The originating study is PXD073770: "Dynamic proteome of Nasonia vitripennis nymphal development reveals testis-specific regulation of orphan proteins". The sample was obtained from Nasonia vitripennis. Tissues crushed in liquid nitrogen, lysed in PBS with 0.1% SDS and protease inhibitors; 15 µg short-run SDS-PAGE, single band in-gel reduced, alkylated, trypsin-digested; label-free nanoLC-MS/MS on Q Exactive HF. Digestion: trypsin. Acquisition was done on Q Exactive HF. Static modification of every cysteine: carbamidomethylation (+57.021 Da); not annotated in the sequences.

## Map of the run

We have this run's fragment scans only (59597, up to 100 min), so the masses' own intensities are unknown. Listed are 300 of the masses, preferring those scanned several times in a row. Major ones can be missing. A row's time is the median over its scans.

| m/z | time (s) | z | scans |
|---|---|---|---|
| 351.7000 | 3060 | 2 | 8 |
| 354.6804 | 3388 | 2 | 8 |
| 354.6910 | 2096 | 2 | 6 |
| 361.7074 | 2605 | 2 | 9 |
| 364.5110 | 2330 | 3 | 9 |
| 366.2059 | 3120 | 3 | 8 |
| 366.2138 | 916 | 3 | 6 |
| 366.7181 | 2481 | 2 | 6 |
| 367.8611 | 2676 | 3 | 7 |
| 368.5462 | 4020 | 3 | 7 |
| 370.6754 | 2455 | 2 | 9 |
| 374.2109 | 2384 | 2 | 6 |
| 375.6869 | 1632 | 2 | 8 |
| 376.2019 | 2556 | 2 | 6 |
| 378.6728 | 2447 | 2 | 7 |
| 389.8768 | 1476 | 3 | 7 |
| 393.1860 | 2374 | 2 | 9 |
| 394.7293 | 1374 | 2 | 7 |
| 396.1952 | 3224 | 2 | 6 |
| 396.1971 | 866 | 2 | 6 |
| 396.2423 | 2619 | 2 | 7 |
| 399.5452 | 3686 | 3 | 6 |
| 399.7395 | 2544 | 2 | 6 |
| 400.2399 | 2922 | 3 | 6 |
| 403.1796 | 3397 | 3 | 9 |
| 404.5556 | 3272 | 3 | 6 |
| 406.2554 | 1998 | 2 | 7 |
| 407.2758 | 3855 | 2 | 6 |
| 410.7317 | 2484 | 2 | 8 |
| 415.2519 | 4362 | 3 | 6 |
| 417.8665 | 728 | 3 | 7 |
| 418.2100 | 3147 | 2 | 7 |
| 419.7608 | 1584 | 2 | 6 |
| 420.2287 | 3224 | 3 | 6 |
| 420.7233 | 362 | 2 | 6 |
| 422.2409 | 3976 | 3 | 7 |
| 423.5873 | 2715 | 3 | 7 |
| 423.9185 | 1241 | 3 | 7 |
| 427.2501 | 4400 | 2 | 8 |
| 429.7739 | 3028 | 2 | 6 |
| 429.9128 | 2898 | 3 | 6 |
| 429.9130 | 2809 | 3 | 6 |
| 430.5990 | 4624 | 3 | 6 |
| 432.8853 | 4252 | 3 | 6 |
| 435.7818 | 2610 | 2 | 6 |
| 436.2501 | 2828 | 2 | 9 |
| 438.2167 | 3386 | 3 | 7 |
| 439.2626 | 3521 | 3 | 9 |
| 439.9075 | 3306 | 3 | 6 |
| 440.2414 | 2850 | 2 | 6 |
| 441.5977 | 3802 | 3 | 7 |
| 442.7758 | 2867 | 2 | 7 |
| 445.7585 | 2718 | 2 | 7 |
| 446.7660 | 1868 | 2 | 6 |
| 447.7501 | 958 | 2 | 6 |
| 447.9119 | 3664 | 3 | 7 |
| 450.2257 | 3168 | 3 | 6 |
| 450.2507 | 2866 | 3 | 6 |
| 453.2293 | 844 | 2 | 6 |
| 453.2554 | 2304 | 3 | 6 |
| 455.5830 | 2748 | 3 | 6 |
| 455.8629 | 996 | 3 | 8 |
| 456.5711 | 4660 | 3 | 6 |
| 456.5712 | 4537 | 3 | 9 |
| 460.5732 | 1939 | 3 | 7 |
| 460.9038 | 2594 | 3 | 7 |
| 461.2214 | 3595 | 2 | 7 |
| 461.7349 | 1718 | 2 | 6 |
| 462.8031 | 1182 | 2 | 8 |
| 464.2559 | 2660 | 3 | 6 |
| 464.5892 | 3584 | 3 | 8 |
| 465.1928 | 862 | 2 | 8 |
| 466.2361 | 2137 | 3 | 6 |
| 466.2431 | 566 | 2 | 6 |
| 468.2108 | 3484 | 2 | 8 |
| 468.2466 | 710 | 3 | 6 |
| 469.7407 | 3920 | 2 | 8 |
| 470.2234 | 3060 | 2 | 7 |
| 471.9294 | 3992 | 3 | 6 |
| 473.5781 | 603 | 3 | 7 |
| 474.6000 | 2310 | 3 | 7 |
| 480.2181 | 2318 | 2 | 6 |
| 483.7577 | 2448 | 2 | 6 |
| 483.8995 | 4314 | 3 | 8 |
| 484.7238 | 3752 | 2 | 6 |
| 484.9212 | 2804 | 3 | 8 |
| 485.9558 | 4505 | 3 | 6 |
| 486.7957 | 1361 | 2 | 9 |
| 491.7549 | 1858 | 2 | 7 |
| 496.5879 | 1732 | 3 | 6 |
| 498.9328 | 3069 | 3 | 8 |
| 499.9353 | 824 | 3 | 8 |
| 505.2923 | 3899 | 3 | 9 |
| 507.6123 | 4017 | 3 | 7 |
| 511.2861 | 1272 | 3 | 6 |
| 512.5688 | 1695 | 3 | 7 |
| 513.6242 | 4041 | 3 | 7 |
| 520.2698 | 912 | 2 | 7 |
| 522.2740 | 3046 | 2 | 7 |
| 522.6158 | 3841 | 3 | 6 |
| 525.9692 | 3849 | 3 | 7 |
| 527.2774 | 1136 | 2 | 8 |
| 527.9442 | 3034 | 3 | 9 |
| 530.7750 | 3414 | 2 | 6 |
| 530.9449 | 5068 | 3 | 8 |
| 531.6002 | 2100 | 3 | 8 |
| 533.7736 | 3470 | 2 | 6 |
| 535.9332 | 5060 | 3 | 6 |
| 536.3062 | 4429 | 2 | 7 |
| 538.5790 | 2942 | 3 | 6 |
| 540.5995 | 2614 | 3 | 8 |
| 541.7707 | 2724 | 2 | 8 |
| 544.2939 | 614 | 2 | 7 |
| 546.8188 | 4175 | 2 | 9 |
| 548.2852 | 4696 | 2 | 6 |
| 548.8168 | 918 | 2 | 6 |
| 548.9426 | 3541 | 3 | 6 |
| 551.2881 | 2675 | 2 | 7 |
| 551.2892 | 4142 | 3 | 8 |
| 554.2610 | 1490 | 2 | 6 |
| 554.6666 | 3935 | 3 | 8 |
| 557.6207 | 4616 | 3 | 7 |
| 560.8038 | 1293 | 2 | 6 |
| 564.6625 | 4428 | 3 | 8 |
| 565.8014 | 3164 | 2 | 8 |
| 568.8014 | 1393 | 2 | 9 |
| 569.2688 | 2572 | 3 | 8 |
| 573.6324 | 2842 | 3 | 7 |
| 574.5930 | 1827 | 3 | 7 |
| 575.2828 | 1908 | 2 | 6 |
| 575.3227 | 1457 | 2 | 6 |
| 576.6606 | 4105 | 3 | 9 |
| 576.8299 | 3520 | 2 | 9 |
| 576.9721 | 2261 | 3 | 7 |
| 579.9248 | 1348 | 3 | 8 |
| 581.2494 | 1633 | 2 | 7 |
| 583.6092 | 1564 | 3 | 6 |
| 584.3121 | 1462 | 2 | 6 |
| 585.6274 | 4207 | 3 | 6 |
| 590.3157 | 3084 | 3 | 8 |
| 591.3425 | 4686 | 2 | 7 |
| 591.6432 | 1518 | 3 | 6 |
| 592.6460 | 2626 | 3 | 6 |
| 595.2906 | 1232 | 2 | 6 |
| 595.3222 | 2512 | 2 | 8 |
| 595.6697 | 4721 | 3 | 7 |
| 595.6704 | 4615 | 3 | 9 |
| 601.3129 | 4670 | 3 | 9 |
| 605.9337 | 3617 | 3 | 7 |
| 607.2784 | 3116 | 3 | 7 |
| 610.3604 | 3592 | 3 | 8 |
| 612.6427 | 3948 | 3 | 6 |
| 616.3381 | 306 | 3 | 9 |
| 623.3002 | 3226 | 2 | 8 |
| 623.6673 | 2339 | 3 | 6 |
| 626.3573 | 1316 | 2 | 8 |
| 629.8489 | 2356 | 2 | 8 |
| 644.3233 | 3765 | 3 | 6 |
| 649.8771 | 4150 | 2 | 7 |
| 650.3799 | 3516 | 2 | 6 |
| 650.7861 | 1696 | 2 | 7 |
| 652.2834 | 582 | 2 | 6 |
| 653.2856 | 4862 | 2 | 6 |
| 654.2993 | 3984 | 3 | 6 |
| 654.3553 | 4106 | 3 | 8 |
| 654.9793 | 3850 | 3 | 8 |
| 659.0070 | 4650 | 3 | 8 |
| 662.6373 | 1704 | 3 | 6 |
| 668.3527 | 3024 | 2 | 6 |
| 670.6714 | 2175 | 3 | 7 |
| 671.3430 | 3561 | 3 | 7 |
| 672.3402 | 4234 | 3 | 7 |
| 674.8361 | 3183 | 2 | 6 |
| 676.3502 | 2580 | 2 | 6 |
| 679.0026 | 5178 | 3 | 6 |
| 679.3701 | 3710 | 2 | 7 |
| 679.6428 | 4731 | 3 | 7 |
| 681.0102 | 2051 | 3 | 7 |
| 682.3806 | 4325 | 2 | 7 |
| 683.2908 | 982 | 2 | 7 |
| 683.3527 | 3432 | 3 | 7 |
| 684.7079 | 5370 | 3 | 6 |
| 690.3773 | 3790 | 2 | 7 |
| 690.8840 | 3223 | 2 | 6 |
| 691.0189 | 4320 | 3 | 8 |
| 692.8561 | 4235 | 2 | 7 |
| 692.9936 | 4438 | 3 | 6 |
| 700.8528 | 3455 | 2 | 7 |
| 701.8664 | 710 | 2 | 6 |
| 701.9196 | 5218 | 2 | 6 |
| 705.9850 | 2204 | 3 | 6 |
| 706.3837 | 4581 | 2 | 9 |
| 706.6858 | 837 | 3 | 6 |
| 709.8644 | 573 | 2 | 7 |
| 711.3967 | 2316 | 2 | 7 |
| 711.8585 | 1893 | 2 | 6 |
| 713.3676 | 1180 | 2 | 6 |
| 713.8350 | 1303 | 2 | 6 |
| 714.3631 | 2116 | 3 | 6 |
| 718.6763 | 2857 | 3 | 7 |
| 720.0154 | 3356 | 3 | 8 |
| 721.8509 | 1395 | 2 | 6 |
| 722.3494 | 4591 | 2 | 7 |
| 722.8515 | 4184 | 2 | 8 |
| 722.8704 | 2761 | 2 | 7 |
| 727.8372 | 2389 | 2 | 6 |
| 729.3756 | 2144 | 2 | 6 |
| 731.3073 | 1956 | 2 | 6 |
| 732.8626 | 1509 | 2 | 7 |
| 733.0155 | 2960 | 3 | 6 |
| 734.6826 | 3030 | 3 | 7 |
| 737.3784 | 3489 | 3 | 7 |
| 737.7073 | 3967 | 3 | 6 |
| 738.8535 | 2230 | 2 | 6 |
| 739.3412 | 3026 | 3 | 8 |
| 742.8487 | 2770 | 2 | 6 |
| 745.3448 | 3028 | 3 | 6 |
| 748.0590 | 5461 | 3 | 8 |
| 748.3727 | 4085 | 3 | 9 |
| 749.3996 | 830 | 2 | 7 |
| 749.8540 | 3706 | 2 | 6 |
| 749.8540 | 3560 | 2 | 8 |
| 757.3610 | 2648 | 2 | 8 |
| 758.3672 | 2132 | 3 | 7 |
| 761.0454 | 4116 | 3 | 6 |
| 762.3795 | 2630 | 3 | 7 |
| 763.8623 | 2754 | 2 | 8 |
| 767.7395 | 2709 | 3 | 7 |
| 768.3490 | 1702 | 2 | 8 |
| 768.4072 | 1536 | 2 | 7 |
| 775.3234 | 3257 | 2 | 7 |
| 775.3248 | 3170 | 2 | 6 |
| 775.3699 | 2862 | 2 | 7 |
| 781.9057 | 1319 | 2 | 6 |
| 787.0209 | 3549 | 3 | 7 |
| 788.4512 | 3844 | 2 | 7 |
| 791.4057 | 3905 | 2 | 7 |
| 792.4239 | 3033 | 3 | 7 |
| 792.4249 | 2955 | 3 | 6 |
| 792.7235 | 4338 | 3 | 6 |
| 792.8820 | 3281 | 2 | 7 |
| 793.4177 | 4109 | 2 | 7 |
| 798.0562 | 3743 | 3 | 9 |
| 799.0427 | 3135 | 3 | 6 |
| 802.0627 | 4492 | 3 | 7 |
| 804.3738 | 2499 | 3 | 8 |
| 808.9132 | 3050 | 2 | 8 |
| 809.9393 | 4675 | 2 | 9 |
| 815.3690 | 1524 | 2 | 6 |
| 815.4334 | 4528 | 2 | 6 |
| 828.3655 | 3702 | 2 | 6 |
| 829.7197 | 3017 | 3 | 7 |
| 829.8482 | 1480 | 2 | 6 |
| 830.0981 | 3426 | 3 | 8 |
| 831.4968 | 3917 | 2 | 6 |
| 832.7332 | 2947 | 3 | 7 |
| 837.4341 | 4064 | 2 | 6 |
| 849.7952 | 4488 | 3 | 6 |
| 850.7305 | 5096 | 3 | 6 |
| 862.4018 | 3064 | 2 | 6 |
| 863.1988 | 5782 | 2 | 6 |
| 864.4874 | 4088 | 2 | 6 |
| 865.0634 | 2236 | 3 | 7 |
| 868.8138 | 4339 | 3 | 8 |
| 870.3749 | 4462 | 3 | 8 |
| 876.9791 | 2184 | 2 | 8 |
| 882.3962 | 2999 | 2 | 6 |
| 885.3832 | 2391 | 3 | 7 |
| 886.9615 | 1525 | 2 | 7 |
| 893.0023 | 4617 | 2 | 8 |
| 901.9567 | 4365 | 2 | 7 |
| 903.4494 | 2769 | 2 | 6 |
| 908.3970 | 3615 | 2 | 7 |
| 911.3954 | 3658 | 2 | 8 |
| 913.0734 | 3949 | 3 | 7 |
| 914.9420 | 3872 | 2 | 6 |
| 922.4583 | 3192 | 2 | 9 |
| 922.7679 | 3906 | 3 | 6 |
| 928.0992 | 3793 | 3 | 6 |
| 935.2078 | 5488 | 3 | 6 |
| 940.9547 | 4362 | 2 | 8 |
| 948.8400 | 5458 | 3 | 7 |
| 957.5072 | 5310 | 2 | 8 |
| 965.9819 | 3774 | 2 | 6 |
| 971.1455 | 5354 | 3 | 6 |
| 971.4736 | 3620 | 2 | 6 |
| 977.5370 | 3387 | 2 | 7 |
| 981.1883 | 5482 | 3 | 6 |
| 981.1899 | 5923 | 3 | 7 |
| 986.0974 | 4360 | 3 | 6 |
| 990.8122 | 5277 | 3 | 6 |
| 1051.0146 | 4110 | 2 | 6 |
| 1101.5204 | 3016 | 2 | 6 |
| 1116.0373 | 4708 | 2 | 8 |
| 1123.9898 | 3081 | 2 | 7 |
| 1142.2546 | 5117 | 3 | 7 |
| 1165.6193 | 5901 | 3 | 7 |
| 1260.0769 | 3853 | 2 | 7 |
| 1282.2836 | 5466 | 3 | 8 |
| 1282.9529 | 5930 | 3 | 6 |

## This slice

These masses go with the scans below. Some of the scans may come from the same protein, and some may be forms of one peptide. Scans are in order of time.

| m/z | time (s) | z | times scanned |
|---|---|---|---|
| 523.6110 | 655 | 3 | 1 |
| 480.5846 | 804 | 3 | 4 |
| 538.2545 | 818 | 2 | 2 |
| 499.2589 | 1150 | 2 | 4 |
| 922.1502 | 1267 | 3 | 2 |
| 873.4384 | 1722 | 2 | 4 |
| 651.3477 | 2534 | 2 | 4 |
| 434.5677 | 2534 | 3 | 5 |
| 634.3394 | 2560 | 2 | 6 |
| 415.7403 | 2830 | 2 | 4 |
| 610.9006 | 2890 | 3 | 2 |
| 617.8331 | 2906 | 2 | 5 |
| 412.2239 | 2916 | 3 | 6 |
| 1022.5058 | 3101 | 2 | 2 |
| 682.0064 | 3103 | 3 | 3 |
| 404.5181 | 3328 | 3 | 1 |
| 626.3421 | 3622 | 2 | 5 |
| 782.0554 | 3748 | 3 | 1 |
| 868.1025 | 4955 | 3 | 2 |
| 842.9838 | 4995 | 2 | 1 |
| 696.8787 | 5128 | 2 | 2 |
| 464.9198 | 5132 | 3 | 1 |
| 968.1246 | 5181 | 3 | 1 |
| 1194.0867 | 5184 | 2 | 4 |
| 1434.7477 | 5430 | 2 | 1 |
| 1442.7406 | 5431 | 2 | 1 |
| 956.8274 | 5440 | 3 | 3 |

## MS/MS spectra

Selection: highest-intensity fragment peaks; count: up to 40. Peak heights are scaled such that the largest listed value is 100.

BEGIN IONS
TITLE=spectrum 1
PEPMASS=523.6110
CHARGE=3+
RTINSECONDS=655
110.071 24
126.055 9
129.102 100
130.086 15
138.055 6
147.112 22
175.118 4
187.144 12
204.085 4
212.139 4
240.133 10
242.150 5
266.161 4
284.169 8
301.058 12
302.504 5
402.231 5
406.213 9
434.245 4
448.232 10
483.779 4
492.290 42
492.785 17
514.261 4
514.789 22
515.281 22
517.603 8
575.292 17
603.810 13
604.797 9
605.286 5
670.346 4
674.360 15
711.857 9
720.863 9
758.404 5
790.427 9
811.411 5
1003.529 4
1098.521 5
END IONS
Possible peptides:
* KTIQATN[Deamidated]HVYQHK - 85%
* KTIQ[Deamidated]ATNHVYQHK - 10%
The site of the modification is ambiguous.
From: Bleomycin hydrolase (100117484, A0A7M7G134)
Explained peaks (top candidate): 147.112 -> y1+; 284.169 -> y2+; 575.292 -> y4+; 674.360 -> y5+; 811.411 -> y6+; 406.213 -> y6++; 1098.521 -> y9+; 670.346 -> y11++; 720.863 -> y12++; 758.404 -> b7+; 448.232 -> b8++; 711.857 -> b12++; 129.102 -> y1-H2O+; 130.086 -> y1-NH3+; 266.161 -> y2-H2O+; 604.797 -> y10-H2O++; 605.286 -> y10-NH3++; 212.139 -> b2-H2O+; 517.603 -> precursor-H2O+++; 110.071 -> Imm-H

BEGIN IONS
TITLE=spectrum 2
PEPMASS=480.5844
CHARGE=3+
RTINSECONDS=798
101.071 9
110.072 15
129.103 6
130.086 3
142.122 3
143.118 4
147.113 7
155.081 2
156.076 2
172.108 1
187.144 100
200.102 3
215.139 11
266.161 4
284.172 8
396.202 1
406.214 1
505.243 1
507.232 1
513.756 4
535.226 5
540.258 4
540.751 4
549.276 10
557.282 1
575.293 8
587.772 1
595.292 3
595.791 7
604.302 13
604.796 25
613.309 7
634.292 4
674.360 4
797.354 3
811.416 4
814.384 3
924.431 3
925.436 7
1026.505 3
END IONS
Compared with scan 1, the neutral mass is about 129.08 Da lighter. Shared peaks include scan 1's y1+, y2+, y4+, y5+, y6+ and y6++.
Possible peptides:
* TIQATNHVYQHK - 99%
From: Bleomycin hydrolase (100117484, A0A7M7G134)
Explained peaks: 147.113 -> y1+; 284.172 -> y2+; 575.293 -> y4+; 674.360 -> y5+; 811.416 -> y6+; 406.214 -> y6++; 1026.505 -> y8+; 513.756 -> y8++; 549.276 -> y9++; 613.309 -> y10++; 215.139 -> b2+; 129.103 -> y1-H2O+; 130.086 -> y1-NH3+; 266.161 -> y2-H2O+; 557.282 -> y4-H2O+; 505.243 -> y8-NH3++; 604.302 -> y10-H2O++; 604.796 -> y10-NH3++; 187.144 -> a2+; 172.108 -> QA-CO internal; 200.102 -> QA internal; 101.071 -> Imm-Q; 110.072 -> Imm-H

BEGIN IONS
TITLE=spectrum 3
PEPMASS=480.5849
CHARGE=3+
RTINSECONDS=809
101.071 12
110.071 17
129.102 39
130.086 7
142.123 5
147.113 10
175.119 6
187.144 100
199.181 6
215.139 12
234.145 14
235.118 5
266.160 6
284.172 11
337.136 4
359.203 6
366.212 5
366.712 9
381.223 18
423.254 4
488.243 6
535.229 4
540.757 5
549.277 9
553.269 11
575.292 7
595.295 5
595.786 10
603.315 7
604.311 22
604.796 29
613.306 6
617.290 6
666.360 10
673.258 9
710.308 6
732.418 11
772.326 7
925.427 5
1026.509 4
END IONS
Same precursor as scan 2 and at about the same time. Recurring here: scan 2's b2+, y1+, y2+, y4+, y8+, y9++ and y10++.
Possible peptides:
* TIQATNHVYQHK - 99%
From: Bleomycin hydrolase (100117484, A0A7M7G134)
Explained peaks: 147.113 -> y1+; 284.172 -> y2+; 575.292 -> y4+; 1026.509 -> y8+; 549.277 -> y9++; 613.306 -> y10++; 215.139 -> b2+; 129.102 -> y1-H2O+; 130.086 -> y1-NH3+; 266.160 -> y2-H2O+; 604.796 -> y10-NH3++; 187.144 -> a2+; 101.071 -> Imm-Q; 110.071 -> Imm-H

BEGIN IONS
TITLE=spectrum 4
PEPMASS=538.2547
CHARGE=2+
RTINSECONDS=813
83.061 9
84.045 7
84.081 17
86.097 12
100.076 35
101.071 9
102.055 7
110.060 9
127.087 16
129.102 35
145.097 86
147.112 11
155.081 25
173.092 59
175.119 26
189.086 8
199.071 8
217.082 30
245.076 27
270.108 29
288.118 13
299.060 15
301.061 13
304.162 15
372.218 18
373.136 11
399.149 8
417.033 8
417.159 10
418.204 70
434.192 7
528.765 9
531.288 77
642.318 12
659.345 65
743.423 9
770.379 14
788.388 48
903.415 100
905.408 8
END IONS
Possible peptides:
* ATDEQINER - 99%
From: Bleomycin hydrolase (100117484, A0A7M7G134)
Explained peaks: 175.119 -> y1+; 304.162 -> y2+; 418.204 -> y3+; 531.288 -> y4+; 659.345 -> y5+; 788.388 -> y6+; 903.415 -> y7+; 173.092 -> b2+; 288.118 -> b3+; 417.159 -> b4+; 642.318 -> y5-NH3+; 770.379 -> y6-H2O+; 155.081 -> b2-H2O+; 270.108 -> b3-H2O+; 399.149 -> b4-H2O+; 145.097 -> a2+; 189.086 -> TD-CO internal; 199.071 -> TD-H2O internal; 217.082 -> TD internal; 245.076 -> DE internal; 373.136 -> DEQ internal; 84.045 -> Imm-E-H2O; 86.097 -> Imm-L/I; 101.071 -> Imm-Q; 102.055 -> Imm-E

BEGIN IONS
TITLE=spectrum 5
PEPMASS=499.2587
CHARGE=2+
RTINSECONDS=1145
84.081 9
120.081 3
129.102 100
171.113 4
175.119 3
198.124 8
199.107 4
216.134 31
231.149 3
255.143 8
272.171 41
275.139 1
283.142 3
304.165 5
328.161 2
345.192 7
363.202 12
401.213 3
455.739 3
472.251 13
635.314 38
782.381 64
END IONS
Possible peptides:
* SKFYAEPR - 99%
From: Bleomycin hydrolase (100117484, A0A7M7G134)
Explained peaks: 175.119 -> y1+; 272.171 -> y2+; 401.213 -> y3+; 472.251 -> y4+; 635.314 -> y5+; 782.381 -> y6+; 455.739 -> y7++; 216.134 -> b2+; 363.202 -> b3+; 255.143 -> y2-NH3+; 198.124 -> b2-H2O+; 199.107 -> b2-NH3+; 345.192 -> b3-H2O+; 84.081 -> Imm-K-NH3; 120.081 -> Imm-F

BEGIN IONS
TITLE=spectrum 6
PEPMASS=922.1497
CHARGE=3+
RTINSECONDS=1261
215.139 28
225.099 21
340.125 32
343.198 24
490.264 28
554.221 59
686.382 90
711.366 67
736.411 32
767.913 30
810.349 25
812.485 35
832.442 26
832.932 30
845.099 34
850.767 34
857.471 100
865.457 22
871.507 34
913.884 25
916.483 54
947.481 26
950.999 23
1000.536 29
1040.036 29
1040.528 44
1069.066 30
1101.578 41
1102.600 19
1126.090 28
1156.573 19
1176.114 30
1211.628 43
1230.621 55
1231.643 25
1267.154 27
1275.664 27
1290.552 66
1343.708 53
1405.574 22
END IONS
Against scan 3, this peptide measures about 1324.69 Da heavier. The peaks in common include that scan's b2+. Moved by the same mass, divided by the ion's charge: that scan's y9++ to 1211.628 (y21++ here), y10++ to 1275.664 (y22++ here).
Possible peptides:
* TIQATNHVYQHKIETEGKPVTNQK - 99%
From: Bleomycin hydrolase (100117484, A0A7M7G134)
Explained peaks: 490.264 -> y4+; 686.382 -> y6+; 871.507 -> y8+; 1000.536 -> y9+; 1101.578 -> y10+; 1230.621 -> y11+; 1343.708 -> y12+; 736.411 -> y13++; 1176.114 -> y20++; 1211.628 -> y21++; 1275.664 -> y22++; 215.139 -> b2+; 343.198 -> b3+; 865.457 -> b8+; 1156.573 -> b10+; 711.366 -> b12++; 767.913 -> b13++; 832.442 -> b14++; 947.481 -> b16++; 1040.036 -> b18++; 1267.154 -> y22-NH3++; 916.483 -> precursor-NH3+++

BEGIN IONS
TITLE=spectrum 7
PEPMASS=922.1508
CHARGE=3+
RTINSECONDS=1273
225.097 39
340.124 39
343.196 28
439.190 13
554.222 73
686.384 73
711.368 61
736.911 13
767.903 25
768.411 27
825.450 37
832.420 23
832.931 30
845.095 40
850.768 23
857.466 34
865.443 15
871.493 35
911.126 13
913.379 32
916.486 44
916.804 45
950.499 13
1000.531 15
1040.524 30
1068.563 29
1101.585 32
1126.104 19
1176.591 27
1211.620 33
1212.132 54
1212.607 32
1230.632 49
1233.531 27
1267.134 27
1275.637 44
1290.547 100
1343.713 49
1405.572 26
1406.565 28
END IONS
Same precursor as scan 6 and at about the same time. The peaks in common include scan 6's y6+, y8+, y9+, y10+, y11+, y12+, y21++ and y22++.
Possible peptides:
* TIQATNHVYQHKIETEGKPVTNQK - 90%
From: Bleomycin hydrolase (100117484, A0A7M7G134)
Explained peaks: 686.384 -> y6+; 871.493 -> y8+; 1000.531 -> y9+; 1101.585 -> y10+; 1230.632 -> y11+; 1343.713 -> y12+; 950.499 -> y16++; 1068.563 -> y18++; 1211.620 -> y21++; 1275.637 -> y22++; 850.768 -> y22+++; 343.196 -> b3+; 865.443 -> b8+; 711.368 -> b12++; 767.903 -> b13++; 832.420 -> b14++; 1212.607 -> y11-H2O+; 1267.134 -> y22-NH3++; 916.486 -> precursor-NH3+++; 768.411 -> b13++ iso1; 1212.132 -> y21++ iso1

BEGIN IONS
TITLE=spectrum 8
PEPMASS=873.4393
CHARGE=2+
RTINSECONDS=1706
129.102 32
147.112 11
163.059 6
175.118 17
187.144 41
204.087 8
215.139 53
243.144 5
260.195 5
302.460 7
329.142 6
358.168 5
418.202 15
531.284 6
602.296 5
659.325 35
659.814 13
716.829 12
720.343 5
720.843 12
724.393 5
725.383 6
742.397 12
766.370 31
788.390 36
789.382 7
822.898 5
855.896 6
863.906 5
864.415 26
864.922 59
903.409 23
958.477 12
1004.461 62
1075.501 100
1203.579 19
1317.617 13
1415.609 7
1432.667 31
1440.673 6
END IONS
Compared with scan 4, the neutral mass is about 670.37 Da heavier. The peaks in common include scan 4's y1+, y3+, y4+, y6+ and y7+. Shifted by that mass: that scan's b3+ to 958.477 (b9+ here).
Possible peptides:
* TLVDNKATDEQINER - 99%
From: Bleomycin hydrolase (100117484, A0A7M7G134)
Explained peaks: 175.118 -> y1+; 418.202 -> y3+; 531.284 -> y4+; 788.390 -> y6+; 903.409 -> y7+; 1004.461 -> y8+; 1075.501 -> y9+; 1203.579 -> y10+; 602.296 -> y10++; 1317.617 -> y11+; 659.325 -> y11++; 1432.667 -> y12+; 716.829 -> y12++; 766.370 -> y13++; 822.898 -> y14++; 215.139 -> b2+; 742.397 -> b7+; 958.477 -> b9+; 1415.609 -> y12-NH3+; 724.393 -> b7-H2O+; 725.383 -> b7-NH3+; 187.144 -> a2+; 864.415 -> precursor-H2O++; 864.922 -> precursor-NH3++; 243.144 -> NK internal; 329.142 -> VDN internal; 358.168 -> DNK internal

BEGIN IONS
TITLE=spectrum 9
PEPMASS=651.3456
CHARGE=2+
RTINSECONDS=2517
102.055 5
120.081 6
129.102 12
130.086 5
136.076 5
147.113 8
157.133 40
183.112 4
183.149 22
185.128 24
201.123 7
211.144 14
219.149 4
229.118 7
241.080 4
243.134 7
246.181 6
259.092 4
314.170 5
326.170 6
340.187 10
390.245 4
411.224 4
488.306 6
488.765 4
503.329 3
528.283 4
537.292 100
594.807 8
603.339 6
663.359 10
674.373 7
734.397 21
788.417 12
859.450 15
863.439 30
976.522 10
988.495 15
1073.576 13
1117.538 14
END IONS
Possible peptides:
* LDPLEACISRK - 99%
From: Bleomycin hydrolase (100117484, A0A7M7G134)
Explained peaks: 147.113 -> y1+; 390.245 -> y3+; 503.329 -> y4+; 663.359 -> y5+; 734.397 -> y6+; 863.439 -> y7+; 976.522 -> y8+; 488.765 -> y8++; 1073.576 -> y9+; 537.292 -> y9++; 594.807 -> y10++; 229.118 -> b2+; 326.170 -> b3+; 129.102 -> y1-H2O+; 130.086 -> y1-NH3+; 528.283 -> y9-H2O++; 201.123 -> a2+; 183.149 -> PL-CO internal; 211.144 -> PL internal; 243.134 -> LE internal; 314.170 -> LEA internal; 340.187 -> PLE internal; 411.224 -> PLEA internal; 102.055 -> Imm-E

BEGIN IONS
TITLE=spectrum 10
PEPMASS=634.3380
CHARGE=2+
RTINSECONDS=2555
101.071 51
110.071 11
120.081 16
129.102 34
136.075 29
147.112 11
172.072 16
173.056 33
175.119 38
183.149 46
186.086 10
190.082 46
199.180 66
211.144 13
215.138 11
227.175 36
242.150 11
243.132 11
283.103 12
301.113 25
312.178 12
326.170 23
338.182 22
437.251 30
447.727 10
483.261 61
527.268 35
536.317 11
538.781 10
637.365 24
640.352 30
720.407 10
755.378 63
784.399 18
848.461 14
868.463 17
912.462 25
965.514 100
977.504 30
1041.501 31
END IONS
Possible peptides:
* ILEQM[Oxidation]TVVYR - 99%
From: Bleomycin hydrolase (100117484, A0A7M7G134)
Explained peaks: 175.119 -> y1+; 338.182 -> y2+; 437.251 -> y3+; 536.317 -> y4+; 637.365 -> y5+; 784.399 -> y6+; 912.462 -> y7+; 1041.501 -> y8+; 227.175 -> b2+; 720.407 -> y6-CH4SO+; 848.461 -> y7-CH4SO+; 447.727 -> y7-H2O++; 977.504 -> y8-CH4SO+; 199.180 -> a2+; 101.071 -> Imm-Q; 136.075 -> Imm-Y

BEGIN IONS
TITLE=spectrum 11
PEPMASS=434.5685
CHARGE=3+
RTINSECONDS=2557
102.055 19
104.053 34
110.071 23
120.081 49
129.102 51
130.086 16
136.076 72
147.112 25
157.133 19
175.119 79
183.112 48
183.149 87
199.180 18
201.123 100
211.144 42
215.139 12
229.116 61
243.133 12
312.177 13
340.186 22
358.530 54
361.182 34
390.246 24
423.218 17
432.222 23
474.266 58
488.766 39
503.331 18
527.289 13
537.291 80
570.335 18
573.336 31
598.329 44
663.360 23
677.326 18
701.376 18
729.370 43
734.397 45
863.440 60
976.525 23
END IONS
The same neutral mass as scan 9, in a different charge state. The peaks in common include scan 9's y3+, y4+, y5+, y6+, y7+, y8+, y8++ and y9++.
Possible peptides:
* LDPLEACISRK - 99%
From: Bleomycin hydrolase (100117484, A0A7M7G134)
Explained peaks: 147.112 -> y1+; 390.246 -> y3+; 503.331 -> y4+; 663.360 -> y5+; 734.397 -> y6+; 863.440 -> y7+; 432.222 -> y7++; 976.525 -> y8+; 488.766 -> y8++; 537.291 -> y9++; 358.530 -> y9+++; 229.116 -> b2+; 129.102 -> y1-H2O+; 130.086 -> y1-NH3+; 423.218 -> y7-H2O++; 201.123 -> a2+; 340.186 -> PLE internal; 102.055 -> Imm-E

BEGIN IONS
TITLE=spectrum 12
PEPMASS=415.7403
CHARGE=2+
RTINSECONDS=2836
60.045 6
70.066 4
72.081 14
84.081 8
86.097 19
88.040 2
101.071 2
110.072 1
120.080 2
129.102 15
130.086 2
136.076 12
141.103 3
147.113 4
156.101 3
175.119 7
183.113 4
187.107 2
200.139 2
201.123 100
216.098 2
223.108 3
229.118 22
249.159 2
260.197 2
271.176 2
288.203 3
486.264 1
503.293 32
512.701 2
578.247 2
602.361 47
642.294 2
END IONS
Possible peptides:
* DIVSQLR - 85%
From: Bleomycin hydrolase (100117484, A0A7M7G134)
Explained peaks: 175.119 -> y1+; 288.203 -> y2+; 503.293 -> y4+; 602.361 -> y5+; 229.118 -> b2+; 271.176 -> y2-NH3+; 486.264 -> y4-NH3+; 88.040 -> a1+; 201.123 -> a2+; 187.107 -> VS internal; 216.098 -> SQ internal; 60.045 -> Imm-S; 72.081 -> Imm-V; 86.097 -> Imm-L/I; 101.071 -> Imm-Q

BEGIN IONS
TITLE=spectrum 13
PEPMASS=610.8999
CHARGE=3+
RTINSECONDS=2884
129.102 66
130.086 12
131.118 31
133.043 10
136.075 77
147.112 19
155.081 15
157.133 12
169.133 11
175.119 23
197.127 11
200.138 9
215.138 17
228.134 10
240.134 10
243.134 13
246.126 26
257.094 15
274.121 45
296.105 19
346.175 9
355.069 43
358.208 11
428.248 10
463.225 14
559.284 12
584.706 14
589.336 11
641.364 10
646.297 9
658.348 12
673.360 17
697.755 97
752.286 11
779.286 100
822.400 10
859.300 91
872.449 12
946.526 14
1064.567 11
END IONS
Possible peptides:
* ICYPESFCCENSSR with a sodium ion in place of a proton (+21.982 Da) (unlocalised) - 40%
From: Bleomycin hydrolase (100117484, A0A7M7G134), if the peptide is right
Explained peaks: 175.119 -> y1+; 463.225 -> y4+; 697.755 -> y11++; 779.286 -> y12++; 859.300 -> y13++; 274.121 -> b2+; 246.126 -> a2+; 133.043 -> Imm-C(cam); 136.075 -> Imm-Y

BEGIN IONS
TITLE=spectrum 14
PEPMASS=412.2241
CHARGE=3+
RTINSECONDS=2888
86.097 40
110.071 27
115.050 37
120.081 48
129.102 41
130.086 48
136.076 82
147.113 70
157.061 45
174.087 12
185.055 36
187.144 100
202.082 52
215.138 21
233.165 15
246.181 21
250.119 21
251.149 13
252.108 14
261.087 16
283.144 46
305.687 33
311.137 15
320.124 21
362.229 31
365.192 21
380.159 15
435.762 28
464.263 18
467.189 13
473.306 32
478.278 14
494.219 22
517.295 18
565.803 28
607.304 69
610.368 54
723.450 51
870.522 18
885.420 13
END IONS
Possible peptides:
* SNYFLHNIVK - 99%
From: Bleomycin hydrolase (100117484, A0A7M7G134)
Explained peaks: 147.113 -> y1+; 246.181 -> y2+; 473.306 -> y4+; 610.368 -> y5+; 305.687 -> y5++; 723.450 -> y6+; 362.229 -> y6++; 870.522 -> y7+; 435.762 -> y7++; 517.295 -> y8++; 202.082 -> b2+; 129.102 -> y1-H2O+; 130.086 -> y1-NH3+; 565.803 -> y9-NH3++; 185.055 -> b2-NH3+; 174.087 -> a2+; 251.149 -> LH internal; 252.108 -> HN internal; 283.144 -> YF-CO internal; 311.137 -> YF internal; 365.192 -> LHN internal; 464.263 -> HNIV internal; 478.278 -> LHNI internal; 86.097 -> Imm-L/I; 110.071 -> Imm-H; 120.081 -> Imm-F; 136.076 -> Imm-Y

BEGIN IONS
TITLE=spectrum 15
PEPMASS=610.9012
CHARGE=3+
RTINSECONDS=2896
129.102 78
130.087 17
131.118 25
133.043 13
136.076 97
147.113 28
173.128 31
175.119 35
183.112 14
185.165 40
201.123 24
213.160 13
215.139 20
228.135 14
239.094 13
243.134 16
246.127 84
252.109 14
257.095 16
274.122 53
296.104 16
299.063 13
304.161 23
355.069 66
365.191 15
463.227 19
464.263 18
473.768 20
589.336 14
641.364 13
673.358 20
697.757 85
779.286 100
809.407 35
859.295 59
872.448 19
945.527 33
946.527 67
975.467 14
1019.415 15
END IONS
Possible peptides:
* ICYPESFCCENSSR with a sodium ion in place of a proton (+21.982 Da) (unlocalised) - 40%
From: Bleomycin hydrolase (100117484, A0A7M7G134), if the peptide is right
Explained peaks: 175.119 -> y1+; 463.227 -> y4+; 697.757 -> y11++; 779.286 -> y12++; 859.295 -> y13++; 274.122 -> b2+; 246.127 -> a2+; 133.043 -> Imm-C(cam); 136.076 -> Imm-Y

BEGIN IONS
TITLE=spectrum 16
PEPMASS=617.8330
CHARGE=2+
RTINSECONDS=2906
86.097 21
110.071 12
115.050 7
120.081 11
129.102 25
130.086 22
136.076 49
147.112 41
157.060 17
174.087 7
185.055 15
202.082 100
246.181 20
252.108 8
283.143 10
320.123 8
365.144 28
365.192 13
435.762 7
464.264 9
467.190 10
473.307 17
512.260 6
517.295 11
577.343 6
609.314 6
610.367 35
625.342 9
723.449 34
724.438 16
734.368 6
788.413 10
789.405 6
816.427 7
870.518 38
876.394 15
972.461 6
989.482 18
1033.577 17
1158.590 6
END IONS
Same neutral mass as scan 14, at another charge and at about the same time. Shared peaks include that scan's y1+, y2+, y4+, y5+, y6+, y7+, y7++ and y8++.
Possible peptides:
* SNYFLHNIVK - 99%
From: Bleomycin hydrolase (100117484, A0A7M7G134)
Explained peaks: 147.112 -> y1+; 246.181 -> y2+; 473.307 -> y4+; 610.367 -> y5+; 723.449 -> y6+; 870.518 -> y7+; 435.762 -> y7++; 1033.577 -> y8+; 517.295 -> y8++; 202.082 -> b2+; 365.144 -> b3+; 876.394 -> b7+; 989.482 -> b8+; 129.102 -> y1-H2O+; 130.086 -> y1-NH3+; 185.055 -> b2-NH3+; 972.461 -> b8-NH3+; 174.087 -> a2+; 609.314 -> precursor-NH3++; 252.108 -> HN internal; 365.192 -> LHN internal; 464.264 -> HNIV internal; 512.260 -> FLHN internal; 86.097 -> Imm-L/I; 110.071 -> Imm-H; 120.081 -> Imm-F; 136.076 -> Imm-Y

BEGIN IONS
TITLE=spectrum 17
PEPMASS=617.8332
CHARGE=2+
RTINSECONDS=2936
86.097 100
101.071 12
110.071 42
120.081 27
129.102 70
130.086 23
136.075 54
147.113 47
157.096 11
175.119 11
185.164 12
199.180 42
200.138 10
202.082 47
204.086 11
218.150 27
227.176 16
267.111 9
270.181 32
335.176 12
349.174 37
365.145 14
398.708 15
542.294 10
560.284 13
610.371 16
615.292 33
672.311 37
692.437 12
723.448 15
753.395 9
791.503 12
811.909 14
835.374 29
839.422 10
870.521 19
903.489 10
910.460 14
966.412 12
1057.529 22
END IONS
The same precursor as scan 16. The peaks in common include scan 16's b2+, b3+, y1+, y5+, y6+ and y7+.
Possible peptides:
* SNYFLHNIVK - 99%
From: Bleomycin hydrolase (100117484, A0A7M7G134)
Explained peaks: 147.113 -> y1+; 610.371 -> y5+; 723.448 -> y6+; 870.521 -> y7+; 202.082 -> b2+; 365.145 -> b3+; 129.102 -> y1-H2O+; 130.086 -> y1-NH3+; 86.097 -> Imm-L/I; 110.071 -> Imm-H; 120.081 -> Imm-F; 136.075 -> Imm-Y

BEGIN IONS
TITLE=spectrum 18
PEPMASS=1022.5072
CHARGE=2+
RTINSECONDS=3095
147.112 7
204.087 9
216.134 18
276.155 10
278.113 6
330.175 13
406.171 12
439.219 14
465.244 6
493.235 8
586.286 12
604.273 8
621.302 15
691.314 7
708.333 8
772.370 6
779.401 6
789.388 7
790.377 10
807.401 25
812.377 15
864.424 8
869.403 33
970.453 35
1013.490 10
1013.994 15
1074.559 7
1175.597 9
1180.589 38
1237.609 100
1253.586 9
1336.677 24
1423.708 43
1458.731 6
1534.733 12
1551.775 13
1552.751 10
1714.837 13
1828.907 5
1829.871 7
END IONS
Possible peptides:
* SKNYQSVGPITGPEFYEK - 99%
From: Bleomycin hydrolase (100117484, A0A7M7G134)
Explained peaks: 147.112 -> y1+; 276.155 -> y2+; 439.219 -> y3+; 586.286 -> y4+; 812.377 -> y6+; 869.403 -> y7+; 970.453 -> y8+; 1180.589 -> y10+; 1237.609 -> y11+; 1336.677 -> y12+; 1423.708 -> y13+; 1551.775 -> y14+; 1714.837 -> y15+; 216.134 -> b2+; 330.175 -> b3+; 493.235 -> b4+; 621.302 -> b5+; 708.333 -> b6+; 807.401 -> b7+; 864.424 -> b8+; 1074.559 -> b10+; 1175.597 -> b11+; 1458.731 -> b14+; 1534.733 -> y14-NH3+; 604.273 -> b5-NH3+; 691.314 -> b6-NH3+; 789.388 -> b7-H2O+; 790.377 -> b7-NH3+; 465.244 -> a4+; 779.401 -> a7+; 1013.490 -> precursor-H2O++; 1013.994 -> precursor-NH3++; 278.113 -> NY internal; 406.171 -> NYQ internal

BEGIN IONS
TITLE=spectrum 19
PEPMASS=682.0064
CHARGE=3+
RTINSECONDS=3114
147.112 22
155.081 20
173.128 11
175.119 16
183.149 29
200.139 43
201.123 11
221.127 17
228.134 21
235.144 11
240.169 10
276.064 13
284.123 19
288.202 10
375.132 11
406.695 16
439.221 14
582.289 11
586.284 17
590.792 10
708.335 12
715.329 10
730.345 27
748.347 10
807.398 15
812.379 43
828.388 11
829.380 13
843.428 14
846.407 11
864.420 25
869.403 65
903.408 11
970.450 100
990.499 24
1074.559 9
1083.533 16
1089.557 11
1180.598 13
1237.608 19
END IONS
The same neutral mass as scan 18, in a different charge state and at about the same time. Shared peaks include that scan's b10+, y1+, y3+, y4+, y6+, y7+, y8+ and y11+.
Possible peptides:
* SKNYQSVGPITGPEFYEK - 99%
From: Bleomycin hydrolase (100117484, A0A7M7G134)
Explained peaks: 147.112 -> y1+; 439.221 -> y3+; 586.284 -> y4+; 715.329 -> y5+; 812.379 -> y6+; 406.695 -> y6++; 869.403 -> y7+; 970.450 -> y8+; 1083.533 -> y9+; 590.792 -> y10++; 1237.608 -> y11+; 708.335 -> b6+; 807.398 -> b7+; 864.420 -> b8+; 1074.559 -> b10+; 582.289 -> y10-NH3++; 846.407 -> b8-H2O+; 155.081 -> GP internal; 284.123 -> GPE internal
Probable co-eluting peptide: DCVFITNPDQR/2 at m/z 682.82, with 175.119 -> y1+; 276.064 -> b2+; 375.132 -> b3+; 730.345 -> y6+; 843.428 -> y7+; 990.499 -> y8+

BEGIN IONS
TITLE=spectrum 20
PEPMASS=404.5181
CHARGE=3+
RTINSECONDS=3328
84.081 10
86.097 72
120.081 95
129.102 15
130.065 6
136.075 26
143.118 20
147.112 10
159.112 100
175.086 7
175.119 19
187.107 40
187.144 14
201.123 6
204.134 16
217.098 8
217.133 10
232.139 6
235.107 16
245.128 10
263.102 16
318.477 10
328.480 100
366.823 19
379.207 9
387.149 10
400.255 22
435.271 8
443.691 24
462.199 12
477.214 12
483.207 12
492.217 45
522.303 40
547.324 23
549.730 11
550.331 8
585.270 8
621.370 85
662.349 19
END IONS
Compared with scan 9, the neutral mass is about 90.14 Da lighter. Shifted by that mass, divided by the ion's charge: scan 9's y8++ to 443.691 (y7++ here), y9++ to 492.217 (y8++ here), y10++ to 549.730 (y9++ here).
Possible peptides:
* LDPLEACISR with a calcium ion in place of two protons (+37.947 Da); the site is not settled - 90%
From: Bleomycin hydrolase (100117484, A0A7M7G134)
Explained peaks: 175.119 -> y1+; 387.149 -> y6++; 443.691 -> y7++; 492.217 -> y8++; 328.480 -> y8+++; 549.730 -> y9++; 366.823 -> y9+++; 483.207 -> y8-H2O++; 201.123 -> a2+; 86.097 -> Imm-L/I

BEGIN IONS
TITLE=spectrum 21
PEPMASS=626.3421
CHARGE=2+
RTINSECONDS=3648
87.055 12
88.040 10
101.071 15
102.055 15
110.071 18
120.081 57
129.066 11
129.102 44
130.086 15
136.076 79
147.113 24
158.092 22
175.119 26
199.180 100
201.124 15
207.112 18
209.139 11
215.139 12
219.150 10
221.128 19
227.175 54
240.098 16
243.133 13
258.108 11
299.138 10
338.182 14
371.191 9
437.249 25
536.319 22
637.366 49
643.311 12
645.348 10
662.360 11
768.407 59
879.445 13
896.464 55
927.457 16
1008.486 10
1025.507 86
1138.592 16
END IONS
Against scan 10, this peptide measures about 15.99 Da lighter. The peaks in common include scan 10's b2+, y1+, y2+, y3+, y4+ and y5+. Moved by the same mass: scan 10's y6+ to 768.407, y7+ to 896.464, y8+ to 1025.507.
Possible peptides:
* ILEQMTVVYR - 99%
From: Bleomycin hydrolase (100117484, A0A7M7G134)
Explained peaks: 175.119 -> y1+; 338.182 -> y2+; 437.249 -> y3+; 536.319 -> y4+; 637.366 -> y5+; 768.407 -> y6+; 896.464 -> y7+; 1025.507 -> y8+; 1138.592 -> y9+; 227.175 -> b2+; 158.092 -> y1-NH3+; 879.445 -> y7-NH3+; 1008.486 -> y8-NH3+; 199.180 -> a2+; 201.124 -> TV internal; 215.139 -> LE-CO internal; 240.098 -> EQ-H2O internal; 243.133 -> LE internal; 258.108 -> EQ internal; 371.191 -> LEQ internal; 101.071 -> Imm-Q; 102.055 -> Imm-E; 136.076 -> Imm-Y

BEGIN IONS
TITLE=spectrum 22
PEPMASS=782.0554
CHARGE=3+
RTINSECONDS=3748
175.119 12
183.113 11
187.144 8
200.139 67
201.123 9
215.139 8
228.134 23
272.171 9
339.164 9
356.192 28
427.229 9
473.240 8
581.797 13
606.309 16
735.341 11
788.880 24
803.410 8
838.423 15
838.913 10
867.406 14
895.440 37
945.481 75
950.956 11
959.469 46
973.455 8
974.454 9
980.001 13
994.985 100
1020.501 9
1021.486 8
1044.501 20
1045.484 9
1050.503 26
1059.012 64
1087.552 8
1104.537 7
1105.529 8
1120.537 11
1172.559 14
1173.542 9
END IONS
Possible peptides:
* NLQAQNVCSRLDPLEACISR - 99%
From: Bleomycin hydrolase (100117484, A0A7M7G134)
Explained peaks: 175.119 -> y1+; 606.309 -> y5+; 735.341 -> y6+; 945.481 -> y8+; 473.240 -> y8++; 788.880 -> y13++; 838.423 -> y14++; 895.440 -> y15++; 959.469 -> y16++; 994.985 -> y17++; 1059.012 -> y18++; 228.134 -> b2+; 356.192 -> b3+; 427.229 -> b4+; 950.956 -> y16-NH3++; 1050.503 -> y18-NH3++; 339.164 -> b3-NH3+; 200.139 -> a2+; 183.113 -> IS-H2O internal; 201.123 -> IS internal

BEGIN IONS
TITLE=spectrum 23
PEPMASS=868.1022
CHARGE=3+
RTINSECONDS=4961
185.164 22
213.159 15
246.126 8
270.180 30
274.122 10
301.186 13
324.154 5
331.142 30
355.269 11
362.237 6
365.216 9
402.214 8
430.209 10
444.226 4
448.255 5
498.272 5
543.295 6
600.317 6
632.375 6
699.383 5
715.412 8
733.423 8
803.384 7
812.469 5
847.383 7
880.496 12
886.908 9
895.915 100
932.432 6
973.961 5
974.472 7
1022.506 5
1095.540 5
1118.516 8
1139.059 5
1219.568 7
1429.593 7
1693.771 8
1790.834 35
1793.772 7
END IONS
Possible peptides:
* IVGICLGVPPETFTWEYYDKSK - 99%
From: Bleomycin hydrolase (100117484, A0A7M7G134)
Explained peaks: 362.237 -> y3+; 803.384 -> y6+; 932.432 -> y7+; 1118.516 -> y8+; 1219.568 -> y9+; 1693.771 -> y13+; 847.383 -> y13++; 1790.834 -> y14+; 895.915 -> y14++; 973.961 -> y16++; 213.159 -> b2+; 270.180 -> b3+; 543.295 -> b5+; 812.469 -> b8+; 886.908 -> y14-H2O++; 185.164 -> a2+; 246.126 -> IC-CO internal; 274.122 -> IC internal; 324.154 -> PPE internal; 331.142 -> GIC internal; 430.209 -> VGIC internal; 444.226 -> GICL internal

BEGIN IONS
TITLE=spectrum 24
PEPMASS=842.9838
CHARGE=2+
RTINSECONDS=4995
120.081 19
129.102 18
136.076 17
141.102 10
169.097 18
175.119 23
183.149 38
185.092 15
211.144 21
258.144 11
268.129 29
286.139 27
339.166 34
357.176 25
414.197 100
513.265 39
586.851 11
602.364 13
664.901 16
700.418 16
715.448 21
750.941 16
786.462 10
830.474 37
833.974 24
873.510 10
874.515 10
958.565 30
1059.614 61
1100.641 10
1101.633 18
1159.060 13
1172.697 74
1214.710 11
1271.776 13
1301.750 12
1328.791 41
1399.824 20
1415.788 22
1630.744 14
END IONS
Possible peptides:
* [Acetyl]-AATAGVLTKDIVSQLR - 99%
From: Bleomycin hydrolase (100117484, A0A7M7G134)
Explained peaks: 175.119 -> y1+; 602.364 -> y5+; 715.448 -> y6+; 830.474 -> y7+; 958.565 -> y8+; 1059.614 -> y9+; 1172.697 -> y10+; 586.851 -> y10++; 1271.776 -> y11+; 1328.791 -> y12+; 664.901 -> y12++; 1399.824 -> y13+; 700.418 -> y13++; 750.941 -> y14++; 786.462 -> y15++; 185.092 -> b2+; 286.139 -> b3+; 357.176 -> b4+; 414.197 -> b5+; 513.265 -> b6+; 268.129 -> b3-H2O+; 339.166 -> b4-H2O+; 258.144 -> a3+; 833.974 -> precursor-H2O++

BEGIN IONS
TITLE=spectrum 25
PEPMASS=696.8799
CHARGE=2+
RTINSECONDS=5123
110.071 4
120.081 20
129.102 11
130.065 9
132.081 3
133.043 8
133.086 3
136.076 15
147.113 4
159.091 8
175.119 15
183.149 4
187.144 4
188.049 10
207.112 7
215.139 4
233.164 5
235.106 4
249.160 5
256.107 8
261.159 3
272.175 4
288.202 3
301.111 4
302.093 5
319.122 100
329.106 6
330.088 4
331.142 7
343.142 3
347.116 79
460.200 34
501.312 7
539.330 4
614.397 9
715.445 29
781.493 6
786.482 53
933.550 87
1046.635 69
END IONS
Possible peptides:
* CWLFATLNVIR - 99%
From: Bleomycin hydrolase (100117484, A0A7M7G134)
Explained peaks: 175.119 -> y1+; 288.202 -> y2+; 501.312 -> y4+; 614.397 -> y5+; 715.445 -> y6+; 786.482 -> y7+; 933.550 -> y8+; 1046.635 -> y9+; 347.116 -> b2+; 460.200 -> b3+; 329.106 -> b2-H2O+; 133.043 -> a1+; 319.122 -> a2+; 187.144 -> TL-CO internal; 215.139 -> TL internal; 233.164 -> LF-CO internal; 261.159 -> LF internal; 120.081 -> Imm-F; 159.091 -> Imm-W

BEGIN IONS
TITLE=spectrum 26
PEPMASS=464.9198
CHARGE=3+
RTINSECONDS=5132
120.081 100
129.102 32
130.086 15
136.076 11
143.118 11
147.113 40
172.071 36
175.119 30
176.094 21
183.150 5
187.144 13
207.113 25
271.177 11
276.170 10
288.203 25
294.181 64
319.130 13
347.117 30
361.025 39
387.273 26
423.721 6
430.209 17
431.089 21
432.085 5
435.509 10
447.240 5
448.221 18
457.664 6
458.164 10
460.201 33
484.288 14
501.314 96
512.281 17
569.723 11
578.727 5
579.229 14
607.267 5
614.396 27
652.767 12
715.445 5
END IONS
The same neutral mass as scan 25, at another charge and at about the same time. The peaks in common include scan 25's b2+, b3+, y1+, y2+, y4+, y5+ and y6+.
Possible peptides:
* CWLFATLNVIR - 99%
From: Bleomycin hydrolase (100117484, A0A7M7G134)
Explained peaks: 175.119 -> y1+; 288.203 -> y2+; 387.273 -> y3+; 501.314 -> y4+; 614.396 -> y5+; 715.445 -> y6+; 347.117 -> b2+; 460.201 -> b3+; 607.267 -> b4+; 271.177 -> y2-NH3+; 484.288 -> y4-NH3+; 447.240 -> WLF internal; 120.081 -> Imm-F

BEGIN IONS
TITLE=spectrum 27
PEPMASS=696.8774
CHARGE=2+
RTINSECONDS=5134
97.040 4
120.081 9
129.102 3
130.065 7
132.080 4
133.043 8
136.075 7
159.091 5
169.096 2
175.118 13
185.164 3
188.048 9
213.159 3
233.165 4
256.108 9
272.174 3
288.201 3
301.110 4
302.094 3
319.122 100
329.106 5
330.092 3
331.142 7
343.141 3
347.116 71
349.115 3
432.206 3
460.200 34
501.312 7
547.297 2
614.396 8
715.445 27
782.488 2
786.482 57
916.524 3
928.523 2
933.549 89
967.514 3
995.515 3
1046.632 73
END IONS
Same neutral mass as scan 26, in a different charge state and at about the same time. Shared peaks include that scan's b2+, b3+, y1+, y2+, y4+, y5+ and y6+.
Possible peptides:
* CWLFATLNVIR - 99%
From: Bleomycin hydrolase (100117484, A0A7M7G134)
Explained peaks: 175.118 -> y1+; 288.201 -> y2+; 501.312 -> y4+; 614.396 -> y5+; 715.445 -> y6+; 786.482 -> y7+; 933.549 -> y8+; 1046.632 -> y9+; 347.116 -> b2+; 460.200 -> b3+; 916.524 -> y8-NH3+; 329.106 -> b2-H2O+; 133.043 -> a1+; 319.122 -> a2+; 432.206 -> a3+; 185.164 -> VI-CO internal; 213.159 -> VI internal; 120.081 -> Imm-F; 159.091 -> Imm-W

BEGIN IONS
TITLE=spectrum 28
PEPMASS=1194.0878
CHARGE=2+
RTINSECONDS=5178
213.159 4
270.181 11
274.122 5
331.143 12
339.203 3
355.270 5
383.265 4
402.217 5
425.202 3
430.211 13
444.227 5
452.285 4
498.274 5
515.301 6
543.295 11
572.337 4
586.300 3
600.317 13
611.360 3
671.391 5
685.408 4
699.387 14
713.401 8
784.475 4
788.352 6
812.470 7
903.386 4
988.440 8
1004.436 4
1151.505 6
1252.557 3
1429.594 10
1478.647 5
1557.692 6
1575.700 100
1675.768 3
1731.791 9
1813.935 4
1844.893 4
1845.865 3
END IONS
Relative to scan 23, this peptide measures about 215.12 Da lighter. The peaks in common include that scan's b2+, b3+, b5+ and b8+. Shifted by that mass, divided by the ion's charge: that scan's y8+ to 903.386 (y6+ here), y9+ to 1004.436 (y7+ here), y13+ to 1478.647 (y11+ here), y14+ to 1575.700 (y12+ here), y14++ to 788.352 (y12++ here).
Possible peptides:
* IVGICLGVPPETFTWEYYDK - 99%
From: Bleomycin hydrolase (100117484, A0A7M7G134)
Explained peaks: 425.202 -> y3+; 903.386 -> y6+; 1004.436 -> y7+; 1151.505 -> y8+; 1252.557 -> y9+; 1478.647 -> y11+; 1575.700 -> y12+; 788.352 -> y12++; 1731.791 -> y14+; 213.159 -> b2+; 270.181 -> b3+; 383.265 -> b4+; 543.295 -> b5+; 713.401 -> b7+; 812.470 -> b8+; 1557.692 -> y12-H2O+; 355.270 -> a4+; 515.301 -> a5+; 685.408 -> a7+; 784.475 -> a8+; 274.122 -> IC internal; 331.143 -> GIC internal; 430.211 -> VGIC internal; 444.227 -> GICL internal

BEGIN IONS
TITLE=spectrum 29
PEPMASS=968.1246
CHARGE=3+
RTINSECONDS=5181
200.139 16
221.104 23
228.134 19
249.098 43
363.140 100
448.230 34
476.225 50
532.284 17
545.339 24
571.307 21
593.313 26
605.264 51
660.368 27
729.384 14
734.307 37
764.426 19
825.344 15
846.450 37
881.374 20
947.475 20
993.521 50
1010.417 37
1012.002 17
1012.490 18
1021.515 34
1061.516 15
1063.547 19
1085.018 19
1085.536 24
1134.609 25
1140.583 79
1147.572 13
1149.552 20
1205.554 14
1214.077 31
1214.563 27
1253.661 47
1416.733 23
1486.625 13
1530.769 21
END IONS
Possible peptides:
* [Gln->pyro-Glu]-QHNLEEFEFSQNYLFFWDKIER - 99%
From: Bleomycin hydrolase (100117484, A0A7M7G134)
Explained peaks: 545.339 -> y4+; 660.368 -> y5+; 846.450 -> y6+; 993.521 -> y7+; 1140.583 -> y8+; 1253.661 -> y9+; 1416.733 -> y10+; 1530.769 -> y11+; 1085.018 -> y16++; 1149.552 -> y17++; 1214.077 -> y18++; 249.098 -> b2+; 363.140 -> b3+; 476.225 -> b4+; 605.264 -> b5+; 734.307 -> b6+; 881.374 -> b7+; 1010.417 -> b8+; 1486.625 -> b12+; 825.344 -> b13++; 1205.554 -> y18-NH3++; 221.104 -> a2+; 448.230 -> a4+; 200.139 -> NL-CO internal; 228.134 -> NL internal

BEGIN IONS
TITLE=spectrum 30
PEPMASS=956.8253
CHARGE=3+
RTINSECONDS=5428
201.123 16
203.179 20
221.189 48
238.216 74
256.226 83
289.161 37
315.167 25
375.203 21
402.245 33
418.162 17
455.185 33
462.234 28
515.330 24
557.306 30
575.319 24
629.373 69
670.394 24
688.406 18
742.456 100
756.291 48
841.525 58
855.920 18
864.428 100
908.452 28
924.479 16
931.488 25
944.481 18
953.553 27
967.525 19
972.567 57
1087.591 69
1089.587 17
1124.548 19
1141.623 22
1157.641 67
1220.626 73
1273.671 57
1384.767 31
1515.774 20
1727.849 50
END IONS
Possible peptides:
* TVNFLLQDPIPDGGQWDMVLNLINR - 99%
From: Bleomycin hydrolase (100117484, A0A7M7G134)
Explained peaks: 289.161 -> y2+; 402.245 -> y3+; 515.330 -> y4+; 629.373 -> y5+; 742.456 -> y6+; 841.525 -> y7+; 972.567 -> y8+; 1087.591 -> y9+; 1273.671 -> y10+; 1515.774 -> y13+; 1727.849 -> y15+; 864.428 -> y15++; 201.123 -> b2+; 315.167 -> b3+; 462.234 -> b4+; 575.319 -> b5+; 688.406 -> b6+; 931.488 -> b8+; 1141.623 -> b10+; 855.920 -> y15-NH3++; 557.306 -> b5-H2O+; 670.394 -> b6-H2O+; 375.203 -> NFL internal; 455.185 -> PDGGQ internal

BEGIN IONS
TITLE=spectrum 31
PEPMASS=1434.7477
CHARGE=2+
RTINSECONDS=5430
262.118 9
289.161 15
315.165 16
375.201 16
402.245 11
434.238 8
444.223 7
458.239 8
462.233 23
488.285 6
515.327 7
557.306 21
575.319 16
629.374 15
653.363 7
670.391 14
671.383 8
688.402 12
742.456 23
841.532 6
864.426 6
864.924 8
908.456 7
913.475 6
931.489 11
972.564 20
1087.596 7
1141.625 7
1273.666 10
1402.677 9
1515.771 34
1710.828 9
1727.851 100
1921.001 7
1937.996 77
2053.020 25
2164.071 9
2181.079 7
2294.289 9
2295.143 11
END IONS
The same neutral mass as scan 30, at another charge and at about the same time. Recurring here: scan 30's y6+, y7+, y8+, y9+, y10+, y13+, y15+ and y15++.
Possible peptides:
* TVNFLLQDPIPDGGQWDMVLNLINR - 90%
From: Bleomycin hydrolase (100117484, A0A7M7G134)
Explained peaks: 289.161 -> y2+; 402.245 -> y3+; 515.327 -> y4+; 629.374 -> y5+; 742.456 -> y6+; 841.532 -> y7+; 972.564 -> y8+; 1087.596 -> y9+; 1273.666 -> y10+; 1515.771 -> y13+; 1727.851 -> y15+; 864.426 -> y15++; 1937.996 -> y17+; 2053.020 -> y18+; 2181.079 -> y19+; 315.165 -> b3+; 462.233 -> b4+; 575.319 -> b5+; 688.402 -> b6+; 931.489 -> b8+; 1141.625 -> b10+; 1710.828 -> y15-NH3+; 2164.071 -> y19-NH3+; 444.223 -> b4-H2O+; 557.306 -> b5-H2O+; 670.391 -> b6-H2O+; 671.383 -> b6-NH3+; 913.475 -> b8-H2O+; 434.238 -> a4+; 262.118 -> NF internal; 375.201 -> NFL internal; 458.239 -> MVLN internal; 488.285 -> NFLL internal; 864.924 -> y15++ iso1

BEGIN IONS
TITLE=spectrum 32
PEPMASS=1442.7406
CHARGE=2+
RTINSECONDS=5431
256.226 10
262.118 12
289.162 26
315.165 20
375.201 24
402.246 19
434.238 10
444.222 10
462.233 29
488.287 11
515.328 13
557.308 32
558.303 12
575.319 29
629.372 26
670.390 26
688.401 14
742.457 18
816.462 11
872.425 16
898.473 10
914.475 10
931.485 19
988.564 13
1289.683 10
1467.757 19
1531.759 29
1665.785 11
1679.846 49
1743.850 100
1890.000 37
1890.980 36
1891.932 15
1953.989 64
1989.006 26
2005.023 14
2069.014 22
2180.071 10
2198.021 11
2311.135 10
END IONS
Compared with scan 31, the neutral mass is about 15.99 Da heavier. Recurring here: scan 31's b5+, b6+, b8+, y2+, y3+, y4+, y5+ and y6+. Shifted by that mass, divided by the ion's charge: that scan's y8+ to 988.564, y13+ to 1531.759, y15+ to 1743.850, y15++ to 872.425, y17+ to 1953.989.
Possible peptides:
* TVNFLLQDPIPDGGQWDM[Oxidation]VLNLINR - 99%
From: Bleomycin hydrolase (100117484, A0A7M7G134)
Explained peaks: 289.162 -> y2+; 402.246 -> y3+; 515.328 -> y4+; 629.372 -> y5+; 742.457 -> y6+; 988.564 -> y8+; 1531.759 -> y13+; 1743.850 -> y15+; 872.425 -> y15++; 1953.989 -> y17+; 2069.014 -> y18+; 315.165 -> b3+; 462.233 -> b4+; 575.319 -> b5+; 688.401 -> b6+; 816.462 -> b7+; 931.485 -> b8+; 1467.757 -> b14+; 1679.846 -> y15-CH4SO+; 2005.023 -> y18-CH4SO+; 444.222 -> b4-H2O+; 557.308 -> b5-H2O+; 670.390 -> b6-H2O+; 434.238 -> a4+; 262.118 -> NF internal; 375.201 -> NFL internal; 488.287 -> NFLL internal

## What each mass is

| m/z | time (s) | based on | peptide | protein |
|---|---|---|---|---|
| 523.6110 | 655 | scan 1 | KTIQATN[Deamidated]HVYQHK (site uncertain) | Bleomycin hydrolase (A0A7M7G134) |
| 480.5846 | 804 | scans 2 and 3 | TIQATNHVYQHK | Bleomycin hydrolase (A0A7M7G134) |
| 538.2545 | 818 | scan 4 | ATDEQINER | Bleomycin hydrolase (A0A7M7G134) |
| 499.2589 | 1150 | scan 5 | SKFYAEPR | Bleomycin hydrolase (A0A7M7G134) |
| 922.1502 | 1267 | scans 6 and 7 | TIQATNHVYQHKIETEGKPVTNQK | Bleomycin hydrolase (A0A7M7G134) |
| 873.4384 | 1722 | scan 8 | TLVDNKATDEQINER | Bleomycin hydrolase (A0A7M7G134) |
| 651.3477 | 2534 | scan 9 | LDPLEACISRK | Bleomycin hydrolase (A0A7M7G134) |
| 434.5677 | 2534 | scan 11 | LDPLEACISRK | Bleomycin hydrolase (A0A7M7G134) |
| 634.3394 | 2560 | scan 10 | ILEQM[Oxidation]TVVYR | Bleomycin hydrolase (A0A7M7G134) |
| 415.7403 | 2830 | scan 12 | DIVSQLR | Bleomycin hydrolase (A0A7M7G134) |
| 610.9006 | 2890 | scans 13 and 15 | ICYPESFCCENSSR + a sodium ion in place of a proton (+21.982 Da) (site open) (only a guess) | Bleomycin hydrolase (A0A7M7G134), if the peptide is right |
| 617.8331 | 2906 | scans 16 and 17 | SNYFLHNIVK | Bleomycin hydrolase (A0A7M7G134) |
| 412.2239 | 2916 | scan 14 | SNYFLHNIVK | Bleomycin hydrolase (A0A7M7G134) |
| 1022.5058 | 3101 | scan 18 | SKNYQSVGPITGPEFYEK | Bleomycin hydrolase (A0A7M7G134) |
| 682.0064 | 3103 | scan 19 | SKNYQSVGPITGPEFYEK | Bleomycin hydrolase (A0A7M7G134) |
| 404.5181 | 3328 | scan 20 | LDPLEACISR plus a calcium ion in place of two protons (+37.947 Da), site not determined | Bleomycin hydrolase (A0A7M7G134) |
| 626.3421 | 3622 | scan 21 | ILEQMTVVYR | Bleomycin hydrolase (A0A7M7G134) |
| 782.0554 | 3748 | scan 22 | NLQAQNVCSRLDPLEACISR | Bleomycin hydrolase (A0A7M7G134) |
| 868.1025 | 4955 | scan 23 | IVGICLGVPPETFTWEYYDKSK | Bleomycin hydrolase (A0A7M7G134) |
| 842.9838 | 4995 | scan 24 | [Acetyl]-AATAGVLTKDIVSQLR | Bleomycin hydrolase (A0A7M7G134) |
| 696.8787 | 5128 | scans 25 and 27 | CWLFATLNVIR | Bleomycin hydrolase (A0A7M7G134) |
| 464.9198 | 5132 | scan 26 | CWLFATLNVIR | Bleomycin hydrolase (A0A7M7G134) |
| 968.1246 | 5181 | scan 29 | [Gln->pyro-Glu]-QHNLEEFEFSQNYLFFWDKIER | Bleomycin hydrolase (A0A7M7G134) |
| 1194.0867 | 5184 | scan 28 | IVGICLGVPPETFTWEYYDK | Bleomycin hydrolase (A0A7M7G134) |
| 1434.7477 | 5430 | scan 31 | TVNFLLQDPIPDGGQWDMVLNLINR | Bleomycin hydrolase (A0A7M7G134) |
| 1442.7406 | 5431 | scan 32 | TVNFLLQDPIPDGGQWDM[Oxidation]VLNLINR | Bleomycin hydrolase (A0A7M7G134) |
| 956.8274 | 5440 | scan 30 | TVNFLLQDPIPDGGQWDMVLNLINR | Bleomycin hydrolase (A0A7M7G134) |

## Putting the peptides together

- Scans 1, 2, 3, 4, 5, 6, 7, 8, 9, 10, 11, 12, 14, 16, 17, 18, 19, 20, 21, 22, 23, 24, 25, 26, 27, 28, 29, 30, 31 and 32: 19 peptides of Bleomycin hydrolase (100117484, A0A7M7G134). These scans cover residues 2-70, 75-85, 91-122, 134-158 and 196-258 of its 456 residues. Scans 13 and 15 may belong here too.